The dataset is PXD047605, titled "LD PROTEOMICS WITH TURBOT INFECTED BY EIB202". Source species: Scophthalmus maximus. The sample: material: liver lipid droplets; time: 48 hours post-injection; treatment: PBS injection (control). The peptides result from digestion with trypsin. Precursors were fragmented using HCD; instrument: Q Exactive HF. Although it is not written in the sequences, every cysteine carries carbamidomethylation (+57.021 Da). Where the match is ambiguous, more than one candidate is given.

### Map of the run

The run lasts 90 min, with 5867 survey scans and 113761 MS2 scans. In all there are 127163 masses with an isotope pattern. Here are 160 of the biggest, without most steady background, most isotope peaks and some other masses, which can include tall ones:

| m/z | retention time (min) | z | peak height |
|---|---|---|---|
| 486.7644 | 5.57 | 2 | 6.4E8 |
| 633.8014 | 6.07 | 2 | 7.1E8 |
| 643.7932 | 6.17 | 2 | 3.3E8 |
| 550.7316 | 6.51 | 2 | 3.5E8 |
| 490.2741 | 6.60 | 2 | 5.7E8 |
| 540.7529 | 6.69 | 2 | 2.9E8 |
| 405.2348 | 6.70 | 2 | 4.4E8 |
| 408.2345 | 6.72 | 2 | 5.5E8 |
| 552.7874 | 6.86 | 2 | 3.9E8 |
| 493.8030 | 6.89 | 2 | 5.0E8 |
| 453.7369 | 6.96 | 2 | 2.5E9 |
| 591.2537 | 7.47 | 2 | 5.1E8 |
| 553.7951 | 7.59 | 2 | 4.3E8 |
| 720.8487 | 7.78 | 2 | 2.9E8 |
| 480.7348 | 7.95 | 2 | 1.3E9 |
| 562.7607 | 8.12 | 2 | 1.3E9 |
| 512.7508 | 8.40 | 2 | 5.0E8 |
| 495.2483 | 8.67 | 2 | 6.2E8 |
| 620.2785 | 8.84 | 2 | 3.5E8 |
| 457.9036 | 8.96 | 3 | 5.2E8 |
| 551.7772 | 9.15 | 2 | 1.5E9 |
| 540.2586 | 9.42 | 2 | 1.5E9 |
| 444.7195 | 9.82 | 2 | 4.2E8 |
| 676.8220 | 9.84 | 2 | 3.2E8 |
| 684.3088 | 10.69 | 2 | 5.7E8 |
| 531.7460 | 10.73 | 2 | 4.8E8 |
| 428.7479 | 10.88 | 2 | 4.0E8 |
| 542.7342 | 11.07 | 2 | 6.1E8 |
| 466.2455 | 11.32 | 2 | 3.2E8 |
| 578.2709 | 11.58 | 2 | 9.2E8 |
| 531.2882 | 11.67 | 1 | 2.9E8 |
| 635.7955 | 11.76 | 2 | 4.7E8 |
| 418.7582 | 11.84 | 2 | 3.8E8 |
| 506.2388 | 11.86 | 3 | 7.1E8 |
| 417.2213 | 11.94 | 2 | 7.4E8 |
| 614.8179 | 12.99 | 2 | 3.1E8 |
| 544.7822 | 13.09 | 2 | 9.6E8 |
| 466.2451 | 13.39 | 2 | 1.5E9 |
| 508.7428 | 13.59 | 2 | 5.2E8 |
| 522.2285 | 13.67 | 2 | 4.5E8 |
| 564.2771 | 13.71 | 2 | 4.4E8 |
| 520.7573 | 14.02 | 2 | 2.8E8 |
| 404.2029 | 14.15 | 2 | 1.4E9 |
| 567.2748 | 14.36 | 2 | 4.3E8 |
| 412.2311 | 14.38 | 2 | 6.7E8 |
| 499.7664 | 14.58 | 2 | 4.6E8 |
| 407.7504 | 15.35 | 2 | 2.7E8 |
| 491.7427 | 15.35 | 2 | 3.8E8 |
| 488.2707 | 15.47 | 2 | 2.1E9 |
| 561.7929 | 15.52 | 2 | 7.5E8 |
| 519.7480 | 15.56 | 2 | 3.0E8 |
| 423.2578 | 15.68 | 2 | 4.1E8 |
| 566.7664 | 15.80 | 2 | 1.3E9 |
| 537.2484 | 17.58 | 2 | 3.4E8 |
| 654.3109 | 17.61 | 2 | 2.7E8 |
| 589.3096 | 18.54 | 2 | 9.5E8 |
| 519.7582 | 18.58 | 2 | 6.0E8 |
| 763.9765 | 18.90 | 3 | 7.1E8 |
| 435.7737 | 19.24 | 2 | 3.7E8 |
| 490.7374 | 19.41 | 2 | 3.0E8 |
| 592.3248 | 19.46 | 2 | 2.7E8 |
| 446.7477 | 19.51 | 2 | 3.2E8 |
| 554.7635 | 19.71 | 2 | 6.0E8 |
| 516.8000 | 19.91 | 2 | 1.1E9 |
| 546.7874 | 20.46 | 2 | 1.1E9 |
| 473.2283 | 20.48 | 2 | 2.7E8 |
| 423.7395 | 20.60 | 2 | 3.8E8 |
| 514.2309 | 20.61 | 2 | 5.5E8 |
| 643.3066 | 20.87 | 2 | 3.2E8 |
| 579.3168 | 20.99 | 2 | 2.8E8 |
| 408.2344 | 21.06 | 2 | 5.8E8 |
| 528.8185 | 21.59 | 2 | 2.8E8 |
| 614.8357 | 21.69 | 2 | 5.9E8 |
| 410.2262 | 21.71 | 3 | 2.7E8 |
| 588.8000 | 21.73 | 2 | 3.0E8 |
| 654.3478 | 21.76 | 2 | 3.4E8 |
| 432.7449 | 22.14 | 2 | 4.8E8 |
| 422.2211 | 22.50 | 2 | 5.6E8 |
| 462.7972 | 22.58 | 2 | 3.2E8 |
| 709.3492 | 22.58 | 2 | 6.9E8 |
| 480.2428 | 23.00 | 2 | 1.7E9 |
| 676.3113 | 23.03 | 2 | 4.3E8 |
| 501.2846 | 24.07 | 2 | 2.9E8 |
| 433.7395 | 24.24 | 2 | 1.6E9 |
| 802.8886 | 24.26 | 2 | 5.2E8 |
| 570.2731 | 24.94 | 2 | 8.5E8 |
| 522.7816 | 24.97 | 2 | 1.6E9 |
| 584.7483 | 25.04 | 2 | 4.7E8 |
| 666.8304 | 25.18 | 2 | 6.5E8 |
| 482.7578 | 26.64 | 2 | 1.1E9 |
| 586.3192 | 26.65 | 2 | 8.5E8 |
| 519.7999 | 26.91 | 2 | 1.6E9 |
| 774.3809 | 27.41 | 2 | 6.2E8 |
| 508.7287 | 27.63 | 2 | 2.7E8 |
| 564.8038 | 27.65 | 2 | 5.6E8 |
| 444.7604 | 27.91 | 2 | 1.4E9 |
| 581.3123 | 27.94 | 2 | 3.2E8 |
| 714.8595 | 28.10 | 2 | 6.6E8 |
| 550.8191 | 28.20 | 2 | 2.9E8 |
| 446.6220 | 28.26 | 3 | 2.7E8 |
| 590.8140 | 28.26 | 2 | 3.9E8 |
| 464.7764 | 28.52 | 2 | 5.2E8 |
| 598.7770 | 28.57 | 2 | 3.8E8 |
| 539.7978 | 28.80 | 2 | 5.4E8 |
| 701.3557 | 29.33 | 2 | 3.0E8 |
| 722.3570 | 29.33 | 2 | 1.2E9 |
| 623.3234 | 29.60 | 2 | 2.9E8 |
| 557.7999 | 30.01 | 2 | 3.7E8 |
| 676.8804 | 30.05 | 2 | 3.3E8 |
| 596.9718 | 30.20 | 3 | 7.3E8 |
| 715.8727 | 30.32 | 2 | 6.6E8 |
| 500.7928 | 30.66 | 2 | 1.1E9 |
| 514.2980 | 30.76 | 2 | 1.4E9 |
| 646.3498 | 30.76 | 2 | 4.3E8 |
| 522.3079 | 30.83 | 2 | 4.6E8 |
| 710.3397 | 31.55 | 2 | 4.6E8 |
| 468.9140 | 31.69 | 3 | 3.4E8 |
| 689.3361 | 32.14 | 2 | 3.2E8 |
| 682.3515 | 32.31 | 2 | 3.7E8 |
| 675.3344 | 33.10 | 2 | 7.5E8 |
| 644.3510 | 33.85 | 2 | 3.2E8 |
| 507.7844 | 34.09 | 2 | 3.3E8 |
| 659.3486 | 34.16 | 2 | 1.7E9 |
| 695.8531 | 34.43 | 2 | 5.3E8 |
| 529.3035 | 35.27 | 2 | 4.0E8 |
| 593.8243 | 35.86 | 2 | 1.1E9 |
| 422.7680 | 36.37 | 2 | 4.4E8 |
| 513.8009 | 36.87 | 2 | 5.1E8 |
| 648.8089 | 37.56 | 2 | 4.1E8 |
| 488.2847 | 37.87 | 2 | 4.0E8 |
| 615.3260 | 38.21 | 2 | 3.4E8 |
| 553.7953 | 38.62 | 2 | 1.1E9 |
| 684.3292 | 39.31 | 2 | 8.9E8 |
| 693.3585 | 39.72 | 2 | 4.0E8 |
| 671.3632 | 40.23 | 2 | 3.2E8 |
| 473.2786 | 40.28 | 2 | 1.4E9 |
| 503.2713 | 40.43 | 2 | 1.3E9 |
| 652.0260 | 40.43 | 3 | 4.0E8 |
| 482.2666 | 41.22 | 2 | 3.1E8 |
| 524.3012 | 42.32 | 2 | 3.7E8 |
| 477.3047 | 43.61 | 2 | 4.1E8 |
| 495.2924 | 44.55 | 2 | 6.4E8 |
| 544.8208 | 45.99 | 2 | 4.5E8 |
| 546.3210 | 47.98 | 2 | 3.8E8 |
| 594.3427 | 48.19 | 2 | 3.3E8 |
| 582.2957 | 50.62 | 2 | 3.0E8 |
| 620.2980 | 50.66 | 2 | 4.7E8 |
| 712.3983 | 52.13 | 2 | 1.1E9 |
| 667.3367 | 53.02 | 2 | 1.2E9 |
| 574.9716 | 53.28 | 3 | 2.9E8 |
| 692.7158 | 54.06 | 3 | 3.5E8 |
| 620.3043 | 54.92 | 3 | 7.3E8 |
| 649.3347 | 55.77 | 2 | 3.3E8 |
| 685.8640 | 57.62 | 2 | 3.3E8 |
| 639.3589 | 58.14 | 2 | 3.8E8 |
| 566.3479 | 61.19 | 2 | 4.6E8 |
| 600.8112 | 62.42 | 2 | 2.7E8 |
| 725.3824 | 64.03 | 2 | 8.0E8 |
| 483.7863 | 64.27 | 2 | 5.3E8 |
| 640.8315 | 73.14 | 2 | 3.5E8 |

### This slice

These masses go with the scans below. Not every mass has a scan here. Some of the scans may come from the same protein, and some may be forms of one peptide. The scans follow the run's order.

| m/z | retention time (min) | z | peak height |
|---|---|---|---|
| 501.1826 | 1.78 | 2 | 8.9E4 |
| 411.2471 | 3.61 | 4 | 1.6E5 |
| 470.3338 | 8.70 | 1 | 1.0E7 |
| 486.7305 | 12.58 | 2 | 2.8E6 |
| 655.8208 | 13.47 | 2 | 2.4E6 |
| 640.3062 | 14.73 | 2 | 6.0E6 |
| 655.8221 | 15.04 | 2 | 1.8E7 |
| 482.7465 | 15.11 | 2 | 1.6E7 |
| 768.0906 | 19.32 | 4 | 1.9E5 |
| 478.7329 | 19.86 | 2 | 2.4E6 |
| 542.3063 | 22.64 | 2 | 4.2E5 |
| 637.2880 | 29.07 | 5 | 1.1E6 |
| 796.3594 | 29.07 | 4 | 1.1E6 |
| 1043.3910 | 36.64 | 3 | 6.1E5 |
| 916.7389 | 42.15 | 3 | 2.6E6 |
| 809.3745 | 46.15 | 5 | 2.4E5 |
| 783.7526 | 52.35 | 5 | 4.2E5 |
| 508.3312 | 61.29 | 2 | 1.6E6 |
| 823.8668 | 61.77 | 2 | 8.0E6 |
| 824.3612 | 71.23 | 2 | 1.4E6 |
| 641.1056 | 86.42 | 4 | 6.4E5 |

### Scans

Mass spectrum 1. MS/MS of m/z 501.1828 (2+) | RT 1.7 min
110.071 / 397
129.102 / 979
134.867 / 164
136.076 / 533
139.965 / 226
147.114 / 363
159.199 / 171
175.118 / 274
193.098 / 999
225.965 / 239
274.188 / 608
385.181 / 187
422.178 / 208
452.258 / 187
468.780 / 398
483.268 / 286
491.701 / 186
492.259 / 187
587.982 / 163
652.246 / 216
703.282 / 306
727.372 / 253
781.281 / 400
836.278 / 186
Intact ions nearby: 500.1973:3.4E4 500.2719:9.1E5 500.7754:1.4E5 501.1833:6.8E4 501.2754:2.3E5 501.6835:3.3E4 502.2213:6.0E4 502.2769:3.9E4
Matched peaks: nothing assigned
Potential peptides: no confident match

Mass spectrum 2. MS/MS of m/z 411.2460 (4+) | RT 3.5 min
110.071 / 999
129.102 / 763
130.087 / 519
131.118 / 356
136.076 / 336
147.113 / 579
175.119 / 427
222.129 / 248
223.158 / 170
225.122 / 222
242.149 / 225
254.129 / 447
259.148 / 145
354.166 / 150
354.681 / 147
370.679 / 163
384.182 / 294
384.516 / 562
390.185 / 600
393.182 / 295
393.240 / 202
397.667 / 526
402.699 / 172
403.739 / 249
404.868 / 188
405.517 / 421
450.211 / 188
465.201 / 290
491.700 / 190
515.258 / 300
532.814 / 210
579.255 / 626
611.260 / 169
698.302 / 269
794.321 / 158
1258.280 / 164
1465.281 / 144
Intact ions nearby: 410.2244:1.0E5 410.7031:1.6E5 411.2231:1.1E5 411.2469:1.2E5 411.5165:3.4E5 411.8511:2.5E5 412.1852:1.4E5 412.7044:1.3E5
Matched peaks: nothing assigned
Potential peptides: no peptide assigned

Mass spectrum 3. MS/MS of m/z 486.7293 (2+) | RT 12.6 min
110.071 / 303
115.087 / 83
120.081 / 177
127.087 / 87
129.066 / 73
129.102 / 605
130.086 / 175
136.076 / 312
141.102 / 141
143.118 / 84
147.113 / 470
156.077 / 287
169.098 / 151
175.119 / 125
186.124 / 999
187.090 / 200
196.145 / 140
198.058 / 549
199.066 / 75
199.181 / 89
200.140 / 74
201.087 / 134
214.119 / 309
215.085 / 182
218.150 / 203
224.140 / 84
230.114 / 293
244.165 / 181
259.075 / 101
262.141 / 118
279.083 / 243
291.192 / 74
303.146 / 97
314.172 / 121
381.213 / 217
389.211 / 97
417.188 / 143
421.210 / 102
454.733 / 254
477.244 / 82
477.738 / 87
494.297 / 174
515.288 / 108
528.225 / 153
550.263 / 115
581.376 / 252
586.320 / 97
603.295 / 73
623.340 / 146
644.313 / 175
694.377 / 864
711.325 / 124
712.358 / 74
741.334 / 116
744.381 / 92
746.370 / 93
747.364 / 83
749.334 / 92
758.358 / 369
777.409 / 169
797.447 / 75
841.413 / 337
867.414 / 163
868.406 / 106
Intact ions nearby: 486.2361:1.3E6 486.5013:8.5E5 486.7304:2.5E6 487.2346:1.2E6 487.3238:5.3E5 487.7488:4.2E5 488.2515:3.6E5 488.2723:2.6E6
Matched peaks:
147.113,y1 +K
218.150,y2 +A
381.213,y3 +Y
494.297,y4 +I
623.340,y5 +E
694.377,y6 +A
841.413,y7 +M[+15.9949]
421.210,y7 2+
279.083,b2 +MM[+15.9949]
129.102,y1-H2O
130.086,y1-NH3
200.140,y2-H2O
777.409,y7-CH4SO
389.211,y7-CH4SO 2+
215.085,b2-CH4SO
454.733,parent-CH4SO 2+
314.172,int(AEI)
136.076,imm(Y)
Potential peptides:
#1 MM[+15.9949]AEIYAK | 95%

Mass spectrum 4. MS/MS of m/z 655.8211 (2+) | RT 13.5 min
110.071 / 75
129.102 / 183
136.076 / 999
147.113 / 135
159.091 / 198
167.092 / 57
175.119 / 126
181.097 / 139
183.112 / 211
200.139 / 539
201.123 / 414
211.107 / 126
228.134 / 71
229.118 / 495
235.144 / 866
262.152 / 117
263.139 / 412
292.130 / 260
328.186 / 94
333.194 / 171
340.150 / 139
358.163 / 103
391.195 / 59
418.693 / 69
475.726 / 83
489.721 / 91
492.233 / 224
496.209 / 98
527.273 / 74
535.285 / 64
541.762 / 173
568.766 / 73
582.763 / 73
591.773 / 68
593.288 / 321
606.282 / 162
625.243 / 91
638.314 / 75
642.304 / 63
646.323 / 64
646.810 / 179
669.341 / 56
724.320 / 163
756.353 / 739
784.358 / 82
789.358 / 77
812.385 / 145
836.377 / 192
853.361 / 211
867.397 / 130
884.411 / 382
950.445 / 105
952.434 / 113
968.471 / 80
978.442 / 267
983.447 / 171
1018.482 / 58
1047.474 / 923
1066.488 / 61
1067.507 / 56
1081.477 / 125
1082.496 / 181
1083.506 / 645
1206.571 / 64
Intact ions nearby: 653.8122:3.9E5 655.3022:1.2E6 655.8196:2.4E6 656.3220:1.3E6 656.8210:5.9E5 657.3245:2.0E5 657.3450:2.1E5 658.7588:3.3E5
Matched peaks:
175.119,y1 +R
535.285,y5
812.385,y7 +NY
968.471,y9 +GV
1083.506,y10 +D
228.134,b2 +NI
1066.488,y10-NH3
211.107,b2-NH3
200.139,a2
646.810,parent-H2O 2+
136.076,imm(Y)
Potential peptides:
#1 NIDGVNYASTTR | 90%
Likely interfering peptide: EVEVEVESM[+15.9949]DK/2 at m/z 655.30, with y1 147.113, b2 229.118, b3 358.163, y4 496.209, y6 724.320, y7 853.361, y8 952.434, y9 1081.477

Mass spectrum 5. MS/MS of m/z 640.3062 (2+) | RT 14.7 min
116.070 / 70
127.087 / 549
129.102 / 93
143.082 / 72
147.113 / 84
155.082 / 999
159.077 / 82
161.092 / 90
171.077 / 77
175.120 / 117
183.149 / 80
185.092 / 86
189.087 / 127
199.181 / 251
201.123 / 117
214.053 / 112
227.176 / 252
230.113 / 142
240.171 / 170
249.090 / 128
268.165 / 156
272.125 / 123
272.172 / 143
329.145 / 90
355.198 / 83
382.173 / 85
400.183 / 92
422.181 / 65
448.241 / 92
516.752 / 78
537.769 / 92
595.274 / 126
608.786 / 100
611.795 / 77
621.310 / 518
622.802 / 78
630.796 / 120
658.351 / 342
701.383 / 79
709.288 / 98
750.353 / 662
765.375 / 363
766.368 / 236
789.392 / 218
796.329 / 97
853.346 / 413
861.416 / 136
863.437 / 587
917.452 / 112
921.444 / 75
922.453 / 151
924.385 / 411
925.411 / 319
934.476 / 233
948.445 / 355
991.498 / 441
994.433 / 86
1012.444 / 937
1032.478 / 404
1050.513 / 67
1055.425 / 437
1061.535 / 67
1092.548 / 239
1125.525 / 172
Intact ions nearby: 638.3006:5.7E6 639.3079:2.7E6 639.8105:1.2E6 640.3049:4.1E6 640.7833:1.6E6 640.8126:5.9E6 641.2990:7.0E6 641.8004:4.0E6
Matched peaks:
147.113,y1 +K
448.241,y4 +ATE
595.274,y5 +M[+15.9949]
765.375,y7 +GI
925.411,y8 +C
1012.444,y9 +S
1125.525,y10 +I
611.795,y11 2+ +P
155.082,b2 +GP
268.165,b3 +I
355.198,b4 +S
129.102,y1-H2O
701.383,y7-CH4SO
861.416,y8-CH4SO
948.445,y9-CH4SO
994.433,y9-H2O
1061.535,y10-CH4SO
127.087,a2
240.171,a3
Potential peptides:
#1 GPISCGIM[+15.9949]ATEK | 99%
Likely interfering peptide: TM[+15.9949]DQMGSEIPR/2 at m/z 640.78, with y1 175.120, b2 249.090, y2 272.172, y6 658.351, y7 789.392, y8 917.452, y9 1032.478

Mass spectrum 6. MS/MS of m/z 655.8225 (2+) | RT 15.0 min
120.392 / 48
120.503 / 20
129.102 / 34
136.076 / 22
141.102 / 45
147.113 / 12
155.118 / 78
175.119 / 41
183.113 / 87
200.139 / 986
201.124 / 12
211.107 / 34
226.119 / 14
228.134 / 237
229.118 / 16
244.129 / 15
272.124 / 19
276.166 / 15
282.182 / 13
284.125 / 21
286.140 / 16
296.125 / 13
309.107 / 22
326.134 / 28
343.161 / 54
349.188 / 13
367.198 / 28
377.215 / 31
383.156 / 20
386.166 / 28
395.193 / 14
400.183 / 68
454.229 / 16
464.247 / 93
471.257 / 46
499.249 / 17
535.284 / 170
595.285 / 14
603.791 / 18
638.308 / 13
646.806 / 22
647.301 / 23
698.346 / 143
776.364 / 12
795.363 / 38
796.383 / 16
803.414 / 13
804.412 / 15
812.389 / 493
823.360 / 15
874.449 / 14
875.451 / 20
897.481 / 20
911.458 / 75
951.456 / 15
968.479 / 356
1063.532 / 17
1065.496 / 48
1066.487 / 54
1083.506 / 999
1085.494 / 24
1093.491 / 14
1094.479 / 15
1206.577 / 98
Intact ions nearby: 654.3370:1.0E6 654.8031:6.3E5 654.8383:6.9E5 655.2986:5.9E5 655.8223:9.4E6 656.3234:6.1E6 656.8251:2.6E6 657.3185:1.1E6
The same precursor as scan 4. The peaks in common include that scan's b2, y1, y5, y7, y9 and y10.
Matched peaks:
175.119,y1 +R
276.166,y2 +T
377.215,y3 +T
464.247,y4 +S
535.284,y5 +A
698.346,y6 +Y
812.389,y7 +N
911.458,y8 +V
968.479,y9 +G
1083.506,y10 +D
228.134,b2 +NI
343.161,b3 +D
400.183,b4 +G
499.249,b5 +V
776.364,b7 +NY
795.363,y7-NH3
951.456,y9-NH3
1065.496,y10-H2O
1066.487,y10-NH3
211.107,b2-NH3
326.134,b3-NH3
383.156,b4-NH3
595.285,b6-H2O
200.139,a2
471.257,a5
647.301,parent-NH3 2+
201.124,int(ID-CO)
229.118,int(ID)
272.124,int(DGV)
286.140,int(IDG)
386.166,int(DGVN)
136.076,imm(Y)
Potential peptides:
#1 NIDGVNYASTTR | 99%

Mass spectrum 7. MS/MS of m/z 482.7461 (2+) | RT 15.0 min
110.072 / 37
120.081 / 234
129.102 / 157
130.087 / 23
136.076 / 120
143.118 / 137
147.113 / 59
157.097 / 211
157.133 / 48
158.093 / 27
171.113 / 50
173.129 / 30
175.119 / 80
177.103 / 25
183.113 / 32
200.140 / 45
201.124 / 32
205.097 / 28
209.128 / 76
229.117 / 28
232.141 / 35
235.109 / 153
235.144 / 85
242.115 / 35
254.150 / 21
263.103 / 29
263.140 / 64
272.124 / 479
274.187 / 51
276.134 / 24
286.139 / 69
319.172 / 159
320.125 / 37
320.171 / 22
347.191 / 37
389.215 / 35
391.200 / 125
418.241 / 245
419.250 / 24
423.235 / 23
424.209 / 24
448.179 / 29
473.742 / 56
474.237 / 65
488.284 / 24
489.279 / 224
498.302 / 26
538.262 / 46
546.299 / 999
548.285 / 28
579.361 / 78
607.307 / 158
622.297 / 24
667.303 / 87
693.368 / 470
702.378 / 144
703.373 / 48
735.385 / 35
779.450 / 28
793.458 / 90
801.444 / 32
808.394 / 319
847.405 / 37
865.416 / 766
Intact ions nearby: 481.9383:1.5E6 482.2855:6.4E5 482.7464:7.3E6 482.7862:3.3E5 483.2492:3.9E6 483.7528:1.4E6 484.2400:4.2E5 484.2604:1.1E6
Matched peaks:
175.119,y1 +R
232.141,y2 +G
319.172,y3 +S
418.241,y4 +V
489.279,y5 +A
546.299,y6 +G
693.368,y7 +F
347.191,y7 2+
808.394,y8 +D
865.416,y9 +G
157.097,b2 +VG
272.124,b3 +D
158.093,y1-NH3
847.405,y9-H2O
424.209,y9-H2O 2+
129.102,a2
473.742,parent-H2O 2+
474.237,parent-NH3 2+
143.118,int(AV-CO)
171.113,int(AV)
177.103,int(FG-CO)
205.097,int(FG)
235.109,int(DF-CO)
263.103,int(DF)
276.134,int(FGA)
320.125,int(GDF)
120.081,imm(F)
Potential peptides:
#1 VGDFGAVSGR | 99%

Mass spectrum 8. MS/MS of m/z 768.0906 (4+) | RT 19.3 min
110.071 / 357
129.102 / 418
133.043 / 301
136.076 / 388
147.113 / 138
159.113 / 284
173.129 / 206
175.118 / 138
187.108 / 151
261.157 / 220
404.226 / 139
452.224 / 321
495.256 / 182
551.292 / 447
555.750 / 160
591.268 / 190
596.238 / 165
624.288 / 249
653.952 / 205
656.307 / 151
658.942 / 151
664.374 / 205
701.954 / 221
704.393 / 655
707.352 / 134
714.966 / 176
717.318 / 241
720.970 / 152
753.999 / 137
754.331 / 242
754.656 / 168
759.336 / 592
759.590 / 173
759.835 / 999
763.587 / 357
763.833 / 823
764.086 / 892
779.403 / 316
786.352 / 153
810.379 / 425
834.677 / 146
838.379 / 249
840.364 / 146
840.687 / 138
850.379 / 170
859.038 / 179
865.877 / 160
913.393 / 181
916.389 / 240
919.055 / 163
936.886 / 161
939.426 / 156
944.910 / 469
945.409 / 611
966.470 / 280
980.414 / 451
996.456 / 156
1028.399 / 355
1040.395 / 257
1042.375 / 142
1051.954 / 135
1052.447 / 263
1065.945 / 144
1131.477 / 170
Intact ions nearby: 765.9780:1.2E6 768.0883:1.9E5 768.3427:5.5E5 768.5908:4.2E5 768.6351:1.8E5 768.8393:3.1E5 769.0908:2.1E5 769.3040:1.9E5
Matched peaks:
147.113,y1 +K
261.157,y2 +N
495.256,y4 +YA
624.288,y5 +E
810.379,y6 +W
966.470,y8 +GV
717.318,y13 2+
865.877,y15 2+ +CH
916.389,y16 2+ +T
944.910,y17 2+ +G
980.414,y18 2+ +A
653.952,y18 3+
1065.945,y20 2+ +GN
840.364,y23 3+ +IDC
919.055,y25 3+ +HV
187.108,b2 +SV
452.224,b4 +QH
551.292,b5 +V
664.374,b6 +I
779.403,b7 +D
939.426,b8 +C
996.456,b9 +G
555.750,b10 2+ +N
591.268,b11 2+ +A
1052.447,b20 2+
701.954,b20 3+
720.970,b21 3+ +G
753.999,b22 3+ +V
859.038,b24 3+ +WE
913.393,b25 3+ +Y
129.102,y1-H2O
159.113,a2
763.587,parent-H2O 4+
763.833,parent-NH3 4+
110.071,imm(H)
133.043,imm(C(cam))
136.076,imm(Y)
754.331,b22 3+ isotope
764.086,parent-NH3 4+ isotope
945.409,y17 2+ isotope
Potential peptides:
#1 SVQHVIDCGNAGTCHGGDHTGVWEYANK | 99%

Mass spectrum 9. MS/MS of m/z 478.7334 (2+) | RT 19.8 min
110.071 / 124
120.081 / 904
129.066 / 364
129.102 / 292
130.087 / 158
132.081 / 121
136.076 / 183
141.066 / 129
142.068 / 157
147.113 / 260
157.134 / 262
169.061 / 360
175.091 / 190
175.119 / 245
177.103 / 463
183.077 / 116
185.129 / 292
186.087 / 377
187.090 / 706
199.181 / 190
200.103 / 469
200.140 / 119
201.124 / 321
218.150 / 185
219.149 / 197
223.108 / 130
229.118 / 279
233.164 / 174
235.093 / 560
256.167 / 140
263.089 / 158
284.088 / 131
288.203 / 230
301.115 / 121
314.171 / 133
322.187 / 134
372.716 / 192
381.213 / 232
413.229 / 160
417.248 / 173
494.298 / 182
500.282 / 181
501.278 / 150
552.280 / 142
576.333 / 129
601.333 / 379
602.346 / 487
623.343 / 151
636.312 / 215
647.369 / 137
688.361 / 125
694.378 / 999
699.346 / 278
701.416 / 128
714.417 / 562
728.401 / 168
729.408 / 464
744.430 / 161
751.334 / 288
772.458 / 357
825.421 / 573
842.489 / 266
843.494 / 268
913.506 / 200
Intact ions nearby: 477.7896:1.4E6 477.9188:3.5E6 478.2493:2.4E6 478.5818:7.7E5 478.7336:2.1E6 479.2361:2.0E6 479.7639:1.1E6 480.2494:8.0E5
Relative to scan 3, the neutral mass is about 15.99 Da lighter. Recurring here: that scan's y1, y2, y3, y4, y5 and y6. Shifted by that mass: scan 3's b2 to 263.089, y7 to 825.421.
Matched peaks:
147.113,y1 +K
218.150,y2 +A
381.213,y3 +Y
494.298,y4 +I
623.343,y5 +E
694.378,y6 +A
825.421,y7 +M
263.089,b2 +MM
129.102,y1-H2O
130.087,y1-NH3
200.140,y2-H2O
201.124,y2-NH3
235.093,a2
314.171,int(AEI)
136.076,imm(Y)
Potential peptides:
#1 MMAEIYAK | 99%
Likely interfering peptide: LAAVGVVAEK/2 at m/z 478.79, with b2 185.129, b3 256.167, y7 701.416, y8 772.458, y9 843.494

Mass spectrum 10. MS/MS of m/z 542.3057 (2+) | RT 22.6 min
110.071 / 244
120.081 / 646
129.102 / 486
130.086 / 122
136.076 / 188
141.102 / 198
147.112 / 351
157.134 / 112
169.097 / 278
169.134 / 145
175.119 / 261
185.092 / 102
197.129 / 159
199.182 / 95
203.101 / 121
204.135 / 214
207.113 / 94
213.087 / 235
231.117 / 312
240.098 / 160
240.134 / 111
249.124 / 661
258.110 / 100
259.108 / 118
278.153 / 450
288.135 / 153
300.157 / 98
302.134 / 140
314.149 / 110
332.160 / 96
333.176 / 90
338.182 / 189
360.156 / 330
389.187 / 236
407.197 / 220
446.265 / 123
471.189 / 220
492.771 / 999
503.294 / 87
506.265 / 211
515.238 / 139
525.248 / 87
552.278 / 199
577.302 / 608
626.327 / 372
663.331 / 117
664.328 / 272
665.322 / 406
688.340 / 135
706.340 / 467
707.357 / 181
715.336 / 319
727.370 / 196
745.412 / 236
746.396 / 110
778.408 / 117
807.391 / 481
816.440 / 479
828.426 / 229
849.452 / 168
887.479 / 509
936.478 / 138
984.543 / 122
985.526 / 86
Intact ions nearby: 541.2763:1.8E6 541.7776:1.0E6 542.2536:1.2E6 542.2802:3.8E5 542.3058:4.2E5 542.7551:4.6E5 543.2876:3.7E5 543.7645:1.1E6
Matched peaks:
147.112,y1 +K
204.135,y2 +G
333.176,y3 +E
446.265,y4 +I
745.412,y7 +GEI
816.440,y8 +A
887.479,y9 +A
984.543,y10 +P
492.771,y10 2+
197.129,b2 +VP
129.102,y1-H2O
130.086,y1-NH3
169.134,a2
240.098,int(AGE-H2O)
240.134,int(PAA)
258.110,int(AGE)
300.157,int(GEI)
Potential peptides:
#1 VPAAGEIIEGK | 99%
Likely interfering peptide: EFTEAVEMK/2 at m/z 542.25, with y2 278.153, y3 407.197, y4 506.265, y5 577.302, y6 706.340, y7 807.391

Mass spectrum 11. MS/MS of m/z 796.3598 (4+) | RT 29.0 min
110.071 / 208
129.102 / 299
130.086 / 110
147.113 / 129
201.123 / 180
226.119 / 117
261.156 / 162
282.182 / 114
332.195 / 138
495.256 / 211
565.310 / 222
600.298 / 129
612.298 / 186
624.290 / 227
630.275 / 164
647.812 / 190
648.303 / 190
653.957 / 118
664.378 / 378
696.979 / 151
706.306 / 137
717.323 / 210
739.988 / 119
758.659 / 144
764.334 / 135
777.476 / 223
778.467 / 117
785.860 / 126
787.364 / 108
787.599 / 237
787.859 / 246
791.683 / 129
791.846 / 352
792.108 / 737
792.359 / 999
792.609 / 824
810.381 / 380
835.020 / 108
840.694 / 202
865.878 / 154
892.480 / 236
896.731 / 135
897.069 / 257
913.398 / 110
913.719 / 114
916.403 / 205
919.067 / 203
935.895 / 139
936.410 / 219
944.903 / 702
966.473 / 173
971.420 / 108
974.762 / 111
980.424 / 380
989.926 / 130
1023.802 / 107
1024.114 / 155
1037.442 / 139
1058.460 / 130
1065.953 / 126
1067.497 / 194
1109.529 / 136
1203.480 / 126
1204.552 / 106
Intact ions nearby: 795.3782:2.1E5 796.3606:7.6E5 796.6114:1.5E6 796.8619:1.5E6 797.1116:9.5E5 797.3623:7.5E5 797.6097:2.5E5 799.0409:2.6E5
Compared with scan 8, the neutral mass is about 113.08 Da heavier. Recurring here: scan 8's y13 2+, y15 2+, y16 2+, y17 2+, y18 2+, y18 3+, y20 2+ and y25 3+. Moved by the same mass, divided by the ion's charge: that scan's b4 to 565.310 (b5 here), b5 to 664.378 (b6 here), b7 to 892.480 (b8 here), b9 to 1109.529 (b10 here), b10 2+ to 612.298 (b11 2+ here).
Matched peaks:
147.113,y1 +K
261.156,y2 +N
332.195,y3 +A
495.256,y4 +Y
624.290,y5 +E
810.381,y6 +W
966.473,y8 +GV
1067.497,y9 +T
1204.552,y10 +H
717.323,y13 2+ +GGD
785.860,y14 2+ +H
865.878,y15 2+ +C
916.403,y16 2+ +T
944.903,y17 2+ +G
630.275,y17 3+
980.424,y18 2+ +A
653.957,y18 3+
1037.442,y19 2+ +N
1065.953,y20 2+ +G
1203.480,y22 2+ +DC
919.067,y25 3+ +HVI
1023.802,y28 3+ +SVQ
201.123,b2 +LS
565.310,b5 +VQH
664.378,b6 +V
777.476,b7 +I
892.480,b8 +D
1109.529,b10 +CG
612.298,b11 2+ +N
647.812,b12 2+ +A
989.926,b19 2+
1058.460,b20 2+ +H
758.659,b22 3+ +TG
791.683,b23 3+ +V
896.731,b25 3+ +WE
974.762,b27 3+ +YA
129.102,y1-H2O
130.086,y1-NH3
792.359,y6-H2O
935.895,y17-H2O 2+
936.410,y17-NH3 2+
971.420,y18-H2O 2+
282.182,b3-H2O
791.846,parent-H2O 4+
792.108,parent-NH3 4+
110.071,imm(H)
897.069,b25 3+ isotope
Potential peptides:
#1 LSVQHVIDCGNAGTCHGGDHTGVWEYANK | 99%

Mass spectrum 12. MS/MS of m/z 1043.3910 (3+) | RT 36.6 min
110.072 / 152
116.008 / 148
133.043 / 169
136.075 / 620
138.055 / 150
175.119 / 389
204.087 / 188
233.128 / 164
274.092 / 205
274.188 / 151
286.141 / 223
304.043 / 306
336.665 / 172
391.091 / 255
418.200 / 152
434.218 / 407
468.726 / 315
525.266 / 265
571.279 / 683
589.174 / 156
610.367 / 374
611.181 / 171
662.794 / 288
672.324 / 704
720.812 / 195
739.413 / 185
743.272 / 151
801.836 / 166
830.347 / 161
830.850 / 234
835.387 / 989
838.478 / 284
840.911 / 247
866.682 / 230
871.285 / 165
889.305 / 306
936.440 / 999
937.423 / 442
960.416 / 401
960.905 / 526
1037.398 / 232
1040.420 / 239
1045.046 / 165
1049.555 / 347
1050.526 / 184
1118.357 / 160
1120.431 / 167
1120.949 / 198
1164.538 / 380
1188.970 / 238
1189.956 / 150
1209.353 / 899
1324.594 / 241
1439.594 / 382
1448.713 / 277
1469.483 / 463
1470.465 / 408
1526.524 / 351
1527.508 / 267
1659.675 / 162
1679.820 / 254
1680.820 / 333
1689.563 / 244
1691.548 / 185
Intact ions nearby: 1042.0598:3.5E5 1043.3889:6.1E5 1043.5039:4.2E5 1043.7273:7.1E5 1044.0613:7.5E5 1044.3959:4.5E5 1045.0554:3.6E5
Matched peaks: nothing assigned
Potential peptides: unidentified

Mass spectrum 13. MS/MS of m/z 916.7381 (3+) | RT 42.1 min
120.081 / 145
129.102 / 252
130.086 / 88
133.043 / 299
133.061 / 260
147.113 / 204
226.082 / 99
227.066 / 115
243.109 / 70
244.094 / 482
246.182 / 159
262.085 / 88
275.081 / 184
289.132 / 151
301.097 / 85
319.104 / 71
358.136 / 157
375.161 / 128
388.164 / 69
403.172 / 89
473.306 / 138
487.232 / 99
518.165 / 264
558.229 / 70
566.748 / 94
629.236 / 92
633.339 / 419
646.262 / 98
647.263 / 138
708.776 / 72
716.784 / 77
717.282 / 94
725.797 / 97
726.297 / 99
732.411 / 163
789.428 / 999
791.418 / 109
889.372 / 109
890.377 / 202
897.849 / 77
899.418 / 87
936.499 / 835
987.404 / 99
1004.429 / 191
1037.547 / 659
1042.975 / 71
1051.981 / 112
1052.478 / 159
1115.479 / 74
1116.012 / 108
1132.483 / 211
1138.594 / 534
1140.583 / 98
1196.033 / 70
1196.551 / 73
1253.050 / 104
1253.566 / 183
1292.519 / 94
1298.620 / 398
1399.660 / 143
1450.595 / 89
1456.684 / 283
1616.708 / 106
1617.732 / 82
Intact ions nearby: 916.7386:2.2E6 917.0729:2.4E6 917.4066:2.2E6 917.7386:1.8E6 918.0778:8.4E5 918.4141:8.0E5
Matched peaks:
147.113,y1 +K
246.182,y2 +V
473.306,y4 +NI
633.339,y5 +C
732.411,y6 +V
789.428,y7 +G
936.499,y8 +F
1037.547,y9 +T
1138.594,y10 +T
1298.620,y11 +C
1399.660,y12 +T
1456.684,y13 +G
1616.708,y14 +C
1051.981,y18 2+
1116.012,y19 2+ +K
1196.033,y20 2+ +C
1253.050,y21 2+ +N
244.094,b2 +DQ
358.136,b3 +N
518.165,b4 +C
646.262,b5 +K
890.377,b7 +PF
1004.429,b8 +N
1132.483,b9 +Q
566.748,b9 2+
1292.519,b10 +C
1450.595,b12 +GT
725.797,b12 2+
129.102,y1-H2O
130.086,y1-NH3
1042.975,y18-H2O 2+
226.082,b2-H2O
227.066,b2-NH3
629.236,b5-NH3
726.297,b6-NH3
987.404,b8-NH3
1115.479,b9-NH3
558.229,b9-NH3 2+
716.784,b12-H2O 2+
717.282,b12-NH3 2+
897.849,b15-H2O 2+
243.109,int(QN)
262.085,int(TC)
275.081,int(NC)
289.132,int(CK)
301.097,int(CGT-H2O)
319.104,int(CGT)
388.164,int(CNI)
487.232,int(PFNQ)
647.263,int(PFNQC)
120.081,imm(F)
133.043,imm(C(cam))
1052.478,y18 2+ isotope
Potential peptides:
#1 DQNCKPFNQCGTCTTFGVCNIVK | 99%

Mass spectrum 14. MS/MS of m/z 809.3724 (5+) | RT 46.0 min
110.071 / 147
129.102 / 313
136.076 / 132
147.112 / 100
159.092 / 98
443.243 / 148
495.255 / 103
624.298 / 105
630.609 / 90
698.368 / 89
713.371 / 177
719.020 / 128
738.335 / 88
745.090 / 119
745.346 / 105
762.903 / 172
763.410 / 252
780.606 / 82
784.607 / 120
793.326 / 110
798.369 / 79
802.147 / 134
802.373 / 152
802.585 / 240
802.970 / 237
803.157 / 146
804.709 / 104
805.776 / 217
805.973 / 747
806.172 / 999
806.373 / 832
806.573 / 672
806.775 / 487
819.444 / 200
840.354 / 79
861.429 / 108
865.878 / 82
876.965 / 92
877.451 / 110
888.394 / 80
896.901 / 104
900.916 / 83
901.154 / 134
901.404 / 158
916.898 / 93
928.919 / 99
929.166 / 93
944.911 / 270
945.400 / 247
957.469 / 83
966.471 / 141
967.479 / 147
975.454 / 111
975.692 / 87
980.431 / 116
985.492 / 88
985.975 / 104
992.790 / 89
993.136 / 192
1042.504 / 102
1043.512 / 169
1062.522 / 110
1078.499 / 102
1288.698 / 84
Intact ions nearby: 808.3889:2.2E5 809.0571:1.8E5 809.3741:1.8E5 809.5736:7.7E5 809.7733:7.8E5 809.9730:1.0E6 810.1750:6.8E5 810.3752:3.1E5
Against scan 11, this peptide measures about 860.42 Da heavier. Recurring here: scan 11's y1, y4, y5, y8, y15 2+, y17 2+ and y18 2+. Moved by the same mass, divided by the ion's charge: scan 11's b11 2+ to 1042.504 (b19 2+ here), b23 3+ to 1078.499 (b31 3+ here).
Matched peaks:
147.112,y1 +K
495.255,y4 +YAN
624.298,y5 +E
966.471,y8 +GVW
865.878,y15 2+
944.911,y17 2+ +GT
980.431,y18 2+ +A
840.354,y23 3+
443.243,b4
698.368,b7 +PSA
861.429,b8 +Y
713.371,b13 2+
762.903,b14 2+ +V
819.444,b15 2+ +I
876.965,b16 2+ +D
985.492,b18 2+ +CG
1042.504,b19 2+ +N
719.020,b20 3+ +A
992.790,b28 3+
1078.499,b31 3+ +TGV
129.102,y1-H2O
957.469,b9-NH3
1043.512,b10-H2O
805.776,parent-H2O 5+
805.973,parent-NH3 5+
110.071,imm(H)
136.076,imm(Y)
159.092,imm(W)
763.410,b14 2+ isotope
806.172,parent-NH3 5+ isotope
806.373,parent-NH3 5+ 2nd isotope
806.573,parent-NH3 5+ 3rd isotope
967.479,y8 isotope
Potential peptides:
#1 KGAWPSAYLSVQHVIDCGNAGTCHGGDHTGVWEYANK | 90%

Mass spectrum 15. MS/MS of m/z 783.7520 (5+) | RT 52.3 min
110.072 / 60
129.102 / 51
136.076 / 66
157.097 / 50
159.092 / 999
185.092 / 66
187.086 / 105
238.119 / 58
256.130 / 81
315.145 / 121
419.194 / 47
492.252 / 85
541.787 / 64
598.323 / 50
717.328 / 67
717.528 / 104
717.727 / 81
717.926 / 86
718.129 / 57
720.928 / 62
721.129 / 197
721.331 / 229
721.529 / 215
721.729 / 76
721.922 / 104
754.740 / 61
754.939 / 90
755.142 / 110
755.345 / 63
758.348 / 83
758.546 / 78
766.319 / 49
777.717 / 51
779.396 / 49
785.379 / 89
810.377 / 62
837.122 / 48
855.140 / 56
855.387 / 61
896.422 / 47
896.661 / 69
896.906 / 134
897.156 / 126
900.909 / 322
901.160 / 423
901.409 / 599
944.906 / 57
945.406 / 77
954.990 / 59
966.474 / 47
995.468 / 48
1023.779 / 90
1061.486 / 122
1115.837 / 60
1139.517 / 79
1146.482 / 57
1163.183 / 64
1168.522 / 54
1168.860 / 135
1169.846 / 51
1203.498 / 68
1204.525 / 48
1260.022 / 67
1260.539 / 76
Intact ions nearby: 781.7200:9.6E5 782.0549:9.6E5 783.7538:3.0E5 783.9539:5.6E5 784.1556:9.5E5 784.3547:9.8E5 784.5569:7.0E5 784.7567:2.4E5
Relative to scan 14, this peptide measures about 128.10 Da lighter. Recurring here: that scan's y8 and y17 2+. Moved by the same mass: that scan's b4 to 315.145 (b3 here).
Matched peaks:
810.377,y6
966.474,y8 +GV
717.328,y13 2+
944.906,y17 2+
1203.498,y22 2+
1260.022,y23 2+ +I
1023.779,y28 3+
1061.486,y29 3+ +L
1115.837,y30 3+ +Y
1139.517,y31 3+ +A
1168.522,y32 3+ +S
720.928,y33 5+ +P
315.145,b3 +GAW
129.102,y1-H2O
238.119,int(PSA-H2O)
256.130,int(PSA)
419.194,int(PSAY)
110.072,imm(H)
136.076,imm(Y)
159.092,imm(W)
721.129,y33 5+ isotope
721.331,y33 5+ 2nd isotope
721.529,y33 5+ 3rd isotope
945.406,y17 2+ isotope
1168.860,y32 3+ isotope
Potential peptides:
#1 GAWPSAYLSVQHVIDCGNAGTCHGGDHTGVWEYANK | 90%

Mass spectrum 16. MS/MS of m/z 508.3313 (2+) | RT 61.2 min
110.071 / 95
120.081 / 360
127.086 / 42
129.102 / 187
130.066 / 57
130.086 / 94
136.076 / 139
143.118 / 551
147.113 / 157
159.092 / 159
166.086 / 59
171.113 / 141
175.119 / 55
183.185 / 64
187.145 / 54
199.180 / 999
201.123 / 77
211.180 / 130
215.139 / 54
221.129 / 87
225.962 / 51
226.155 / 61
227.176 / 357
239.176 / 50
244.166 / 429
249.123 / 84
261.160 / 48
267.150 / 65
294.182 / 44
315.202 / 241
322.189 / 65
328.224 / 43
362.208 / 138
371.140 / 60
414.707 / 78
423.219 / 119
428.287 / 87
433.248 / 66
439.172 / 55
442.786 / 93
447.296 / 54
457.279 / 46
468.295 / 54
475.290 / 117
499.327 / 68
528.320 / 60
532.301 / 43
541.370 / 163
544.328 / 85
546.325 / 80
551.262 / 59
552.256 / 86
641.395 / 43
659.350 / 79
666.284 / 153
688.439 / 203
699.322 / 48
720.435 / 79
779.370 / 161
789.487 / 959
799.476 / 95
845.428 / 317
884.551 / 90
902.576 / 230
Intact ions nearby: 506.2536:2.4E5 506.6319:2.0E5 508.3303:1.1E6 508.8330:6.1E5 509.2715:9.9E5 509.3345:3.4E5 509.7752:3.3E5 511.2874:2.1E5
Matched peaks:
147.113,y1 +K
244.166,y2 +P
315.202,y3 +A
428.287,y4 +I
541.370,y5 +L
688.439,y6 +F
789.487,y7 +T
902.576,y8 +L
227.176,b2 +IL
328.224,b3 +T
475.290,b4 +F
129.102,y1-H2O
130.086,y1-NH3
226.155,y2-H2O
442.786,y8-H2O 2+
457.279,b4-H2O
199.180,a2
447.296,a4
499.327,parent-H2O 2+
187.145,int(LT-CO)
215.139,int(LT)
221.129,int(TF-CO)
249.123,int(TF)
261.160,int(FL)
362.208,int(LTF)
120.081,imm(F)
Potential peptides:
#1 ILTFLIAPK | 99%

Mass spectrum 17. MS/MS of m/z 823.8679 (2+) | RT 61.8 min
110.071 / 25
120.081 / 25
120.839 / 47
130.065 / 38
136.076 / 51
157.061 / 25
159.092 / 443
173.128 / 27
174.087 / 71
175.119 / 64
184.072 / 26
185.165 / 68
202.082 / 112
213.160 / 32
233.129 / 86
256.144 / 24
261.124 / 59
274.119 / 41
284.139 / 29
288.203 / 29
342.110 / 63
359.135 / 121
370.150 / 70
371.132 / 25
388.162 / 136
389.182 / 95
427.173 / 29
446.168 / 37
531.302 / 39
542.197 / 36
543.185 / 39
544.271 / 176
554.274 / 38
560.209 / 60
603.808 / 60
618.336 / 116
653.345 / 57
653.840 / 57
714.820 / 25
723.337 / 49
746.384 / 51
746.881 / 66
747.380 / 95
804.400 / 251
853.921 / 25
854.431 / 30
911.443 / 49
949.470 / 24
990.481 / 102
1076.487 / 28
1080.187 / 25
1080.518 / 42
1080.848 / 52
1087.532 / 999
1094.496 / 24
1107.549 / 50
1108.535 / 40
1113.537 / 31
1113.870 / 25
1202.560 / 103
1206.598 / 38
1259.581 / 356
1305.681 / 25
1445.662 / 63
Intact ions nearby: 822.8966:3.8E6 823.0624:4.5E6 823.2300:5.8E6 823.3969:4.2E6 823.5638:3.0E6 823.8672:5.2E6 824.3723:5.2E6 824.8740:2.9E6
Matched peaks:
175.119,y1 +R
288.203,y2 +L
531.302,y4 +GW
618.336,y5 +S
747.380,y6 +E
804.400,y7 +G
990.481,y8 +W
1087.532,y9 +P
544.271,y9 2+
1202.560,y10 +D
1259.581,y11 +G
1445.662,y12 +W
723.337,y12 2+
202.082,b2 +NS
388.162,b3 +W
560.209,b5 +GD
714.820,y12-NH3 2+
184.072,b2-H2O
370.150,b3-H2O
371.132,b3-NH3
427.173,b4-H2O
542.197,b5-H2O
543.185,b5-NH3
174.087,a2
256.144,int(PW-CO)
274.119,int(SW)
284.139,int(PW)
359.135,int(WGD)
446.168,int(SWGD)
159.092,imm(W)
Potential peptides:
#1 NSWGDPWGESGWLR | 99%

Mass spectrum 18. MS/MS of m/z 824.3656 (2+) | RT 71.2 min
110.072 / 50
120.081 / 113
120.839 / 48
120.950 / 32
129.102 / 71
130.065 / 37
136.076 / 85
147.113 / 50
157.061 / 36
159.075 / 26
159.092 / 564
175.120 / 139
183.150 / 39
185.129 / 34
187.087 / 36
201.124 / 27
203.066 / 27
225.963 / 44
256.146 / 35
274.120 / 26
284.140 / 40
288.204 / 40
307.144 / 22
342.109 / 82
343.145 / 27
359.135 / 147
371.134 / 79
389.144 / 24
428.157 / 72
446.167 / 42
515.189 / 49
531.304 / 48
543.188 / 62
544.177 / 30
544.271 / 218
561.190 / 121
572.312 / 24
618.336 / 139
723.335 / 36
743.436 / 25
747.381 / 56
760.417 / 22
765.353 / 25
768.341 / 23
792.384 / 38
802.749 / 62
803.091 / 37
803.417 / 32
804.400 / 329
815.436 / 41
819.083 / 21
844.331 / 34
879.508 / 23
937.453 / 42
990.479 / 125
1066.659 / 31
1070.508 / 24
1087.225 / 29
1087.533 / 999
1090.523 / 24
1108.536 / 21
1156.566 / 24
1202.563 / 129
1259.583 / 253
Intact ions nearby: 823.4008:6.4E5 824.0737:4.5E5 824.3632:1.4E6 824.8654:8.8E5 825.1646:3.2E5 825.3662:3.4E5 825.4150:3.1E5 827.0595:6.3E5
Compared with scan 17, the neutral mass is about 1.00 Da heavier. Recurring here: scan 17's y6, y7, y8, y9, y9 2+, y10, y11 and y12 2+.
Matched peaks:
175.120,y1 +R
288.204,y2 +L
531.304,y4 +GW
618.336,y5 +S
747.381,y6 +E
804.400,y7 +G
990.479,y8 +W
1087.533,y9 +P
544.271,y9 2+
1202.563,y10 +D
1259.583,y11 +G
723.335,y12 2+ +W
203.066,b2 +N[+0.9840]S
389.144,b3 +W
446.167,b4 +G
561.190,b5 +D
844.331,b7 +PW
1070.508,y9-NH3
371.134,b3-H2O
428.157,b4-H2O
543.188,b5-H2O
256.146,int(PW-CO)
274.120,int(SW)
284.140,int(PW)
359.135,int(WGD)
159.092,imm(W)
Potential peptides:
#1 N[+0.9840]SWGDPWGESGWLR | 98%

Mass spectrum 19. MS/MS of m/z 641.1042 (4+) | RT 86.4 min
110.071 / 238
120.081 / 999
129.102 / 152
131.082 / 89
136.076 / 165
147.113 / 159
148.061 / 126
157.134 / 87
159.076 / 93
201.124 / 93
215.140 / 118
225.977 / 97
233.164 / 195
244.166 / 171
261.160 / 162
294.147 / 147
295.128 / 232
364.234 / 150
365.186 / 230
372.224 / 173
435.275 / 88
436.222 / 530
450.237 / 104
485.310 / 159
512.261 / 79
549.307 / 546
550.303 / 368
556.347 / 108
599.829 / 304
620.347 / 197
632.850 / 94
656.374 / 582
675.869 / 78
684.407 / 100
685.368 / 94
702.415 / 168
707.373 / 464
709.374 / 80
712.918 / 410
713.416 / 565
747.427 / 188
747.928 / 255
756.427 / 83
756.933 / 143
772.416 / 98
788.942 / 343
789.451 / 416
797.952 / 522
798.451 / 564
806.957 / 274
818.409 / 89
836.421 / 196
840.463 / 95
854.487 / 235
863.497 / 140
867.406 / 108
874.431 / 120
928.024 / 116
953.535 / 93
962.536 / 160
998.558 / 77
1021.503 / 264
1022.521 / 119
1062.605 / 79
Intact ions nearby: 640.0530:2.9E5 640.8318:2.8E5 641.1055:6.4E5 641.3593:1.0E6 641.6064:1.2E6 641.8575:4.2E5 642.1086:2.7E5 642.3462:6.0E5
Matched peaks:
147.113,y1 +K
294.147,y2 +M[+15.9949]
365.186,y3 +A
436.222,y4 +A
549.307,y5 +L
620.347,y6 +A
707.373,y7 +S
836.421,y8 +E
364.234,b3 +ILH
435.275,b4 +A
550.303,b5 +D
599.829,b11 2+
656.374,b12 2+ +L
712.918,b13 2+ +I
756.427,b14 2+ +S
806.957,b15 2+ +T
863.497,b16 2+ +L
928.024,b17 2+ +E
129.102,y1-H2O
372.224,y4-CH4SO
485.310,y5-CH4SO
556.347,y6-CH4SO
772.416,y8-CH4SO
818.409,y8-H2O
798.451,y15-H2O 2+
747.427,b14-H2O 2+
797.952,b15-H2O 2+
854.487,b16-H2O 2+
962.536,b18-H2O 2+
131.082,int(SA-CO)
159.076,int(SA)
201.124,int(IS)
215.140,int(TL)
110.071,imm(H)
713.416,b13 2+ isotope
747.928,b14-H2O 2+ isotope
756.933,b14 2+ isotope
Potential peptides:
#1 ILHADPSTLLHLISTLESALAAM[+15.9949]K | 99%

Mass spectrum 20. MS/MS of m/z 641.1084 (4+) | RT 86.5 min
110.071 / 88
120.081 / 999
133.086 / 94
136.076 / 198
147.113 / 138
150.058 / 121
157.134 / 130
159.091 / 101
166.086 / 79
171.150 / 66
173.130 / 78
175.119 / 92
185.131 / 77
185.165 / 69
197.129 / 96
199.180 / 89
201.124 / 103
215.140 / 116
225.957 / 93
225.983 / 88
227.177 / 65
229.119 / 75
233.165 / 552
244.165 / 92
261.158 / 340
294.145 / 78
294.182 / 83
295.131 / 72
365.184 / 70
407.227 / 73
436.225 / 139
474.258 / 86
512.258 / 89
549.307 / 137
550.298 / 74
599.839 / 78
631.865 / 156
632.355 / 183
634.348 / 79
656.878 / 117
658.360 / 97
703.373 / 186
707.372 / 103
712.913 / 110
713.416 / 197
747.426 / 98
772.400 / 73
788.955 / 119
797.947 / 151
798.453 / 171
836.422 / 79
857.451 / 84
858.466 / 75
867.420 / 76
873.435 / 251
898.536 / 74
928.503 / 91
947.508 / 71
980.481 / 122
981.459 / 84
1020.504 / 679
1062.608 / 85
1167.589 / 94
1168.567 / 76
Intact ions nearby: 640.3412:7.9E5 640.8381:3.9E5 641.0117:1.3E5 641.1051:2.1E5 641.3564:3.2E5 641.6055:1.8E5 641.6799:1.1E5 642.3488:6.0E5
The same precursor as scan 19 and at about the same time. The peaks in common include that scan's b13 2+, y1, y2, y3, y4, y5, y7 and y8.
Matched peaks:
147.113,y1 +K
294.145,y2 +M[+15.9949]
365.184,y3 +A
436.225,y4 +A
549.307,y5 +L
707.372,y7 +SA
836.422,y8 +E
227.177,b2 +IL
550.298,b5 +HAD
599.839,b11 2+
712.913,b13 2+ +LI
798.453,y15-H2O 2+
747.426,b14-H2O 2+
797.947,b15-H2O 2+
199.180,a2
110.071,imm(H)
Potential peptides:
#1 ILHADPSTLLHLISTLESALAAM[+15.9949]K | 90%

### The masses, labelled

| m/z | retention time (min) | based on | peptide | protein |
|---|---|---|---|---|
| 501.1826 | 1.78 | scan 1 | unlabelled | - |
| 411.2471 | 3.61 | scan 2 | unlabelled | - |
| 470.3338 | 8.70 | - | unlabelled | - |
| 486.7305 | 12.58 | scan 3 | MM[+15.9949]AEIYAK | ctsz |
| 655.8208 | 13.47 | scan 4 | NIDGVNYASTTR | ctsz |
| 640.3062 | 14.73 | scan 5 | GPISCGIM[+15.9949]ATEK | ctsz |
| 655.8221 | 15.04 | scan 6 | NIDGVNYASTTR | ctsz |
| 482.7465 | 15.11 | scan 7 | VGDFGAVSGR | ctsz |
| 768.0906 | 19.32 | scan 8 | SVQHVIDCGNAGTCHGGDHTGVWEYANK | ctsz |
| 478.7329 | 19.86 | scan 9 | MMAEIYAK | ctsz |
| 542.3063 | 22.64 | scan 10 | VPAAGEIIEGK | DEK-C domain-containing protein (A0A6A4SHD9) |
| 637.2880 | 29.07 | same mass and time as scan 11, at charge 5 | LSVQHVIDCGNAGTCHGGDHTGVWEYANK | ctsz |
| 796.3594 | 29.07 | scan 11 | LSVQHVIDCGNAGTCHGGDHTGVWEYANK | ctsz |
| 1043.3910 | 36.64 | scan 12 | unlabelled | - |
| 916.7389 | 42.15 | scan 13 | DQNCKPFNQCGTCTTFGVCNIVK | ctsz |
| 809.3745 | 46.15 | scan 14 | KGAWPSAYLSVQHVIDCGNAGTCHGGDHTGVWEYANK | ctsz |
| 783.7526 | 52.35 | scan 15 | GAWPSAYLSVQHVIDCGNAGTCHGGDHTGVWEYANK | ctsz |
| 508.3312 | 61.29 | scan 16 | ILTFLIAPK | DEK-C domain-containing protein (A0A6A4SHD9) |
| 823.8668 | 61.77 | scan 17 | NSWGDPWGESGWLR | ctsz |
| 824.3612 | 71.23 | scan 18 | N[+0.9840]SWGDPWGESGWLR | ctsz |
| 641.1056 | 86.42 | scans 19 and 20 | ILHADPSTLLHLISTLESALAAM[+15.9949]K | Putative COMM domain-containing protein 2 isoform 2 (A0A2U9C4Q3) |

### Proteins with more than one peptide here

- Scans 3, 4, 5, 6, 7, 8, 9, 11, 13, 14, 15, 17 and 18: 10 peptides of Cathepsin Z (ctsz, A0A8D3C879). These scans cover residues 85-96, 125-161, 176-198, 205-214, 217-236 and 276-289 of its 323 residues.
- Scans 10 and 16: 2 peptides of DEK-C domain-containing protein (F2P81_016580, A0A6A4SHD9). These scans cover residues 79-89 and 213-221 of its 590 residues.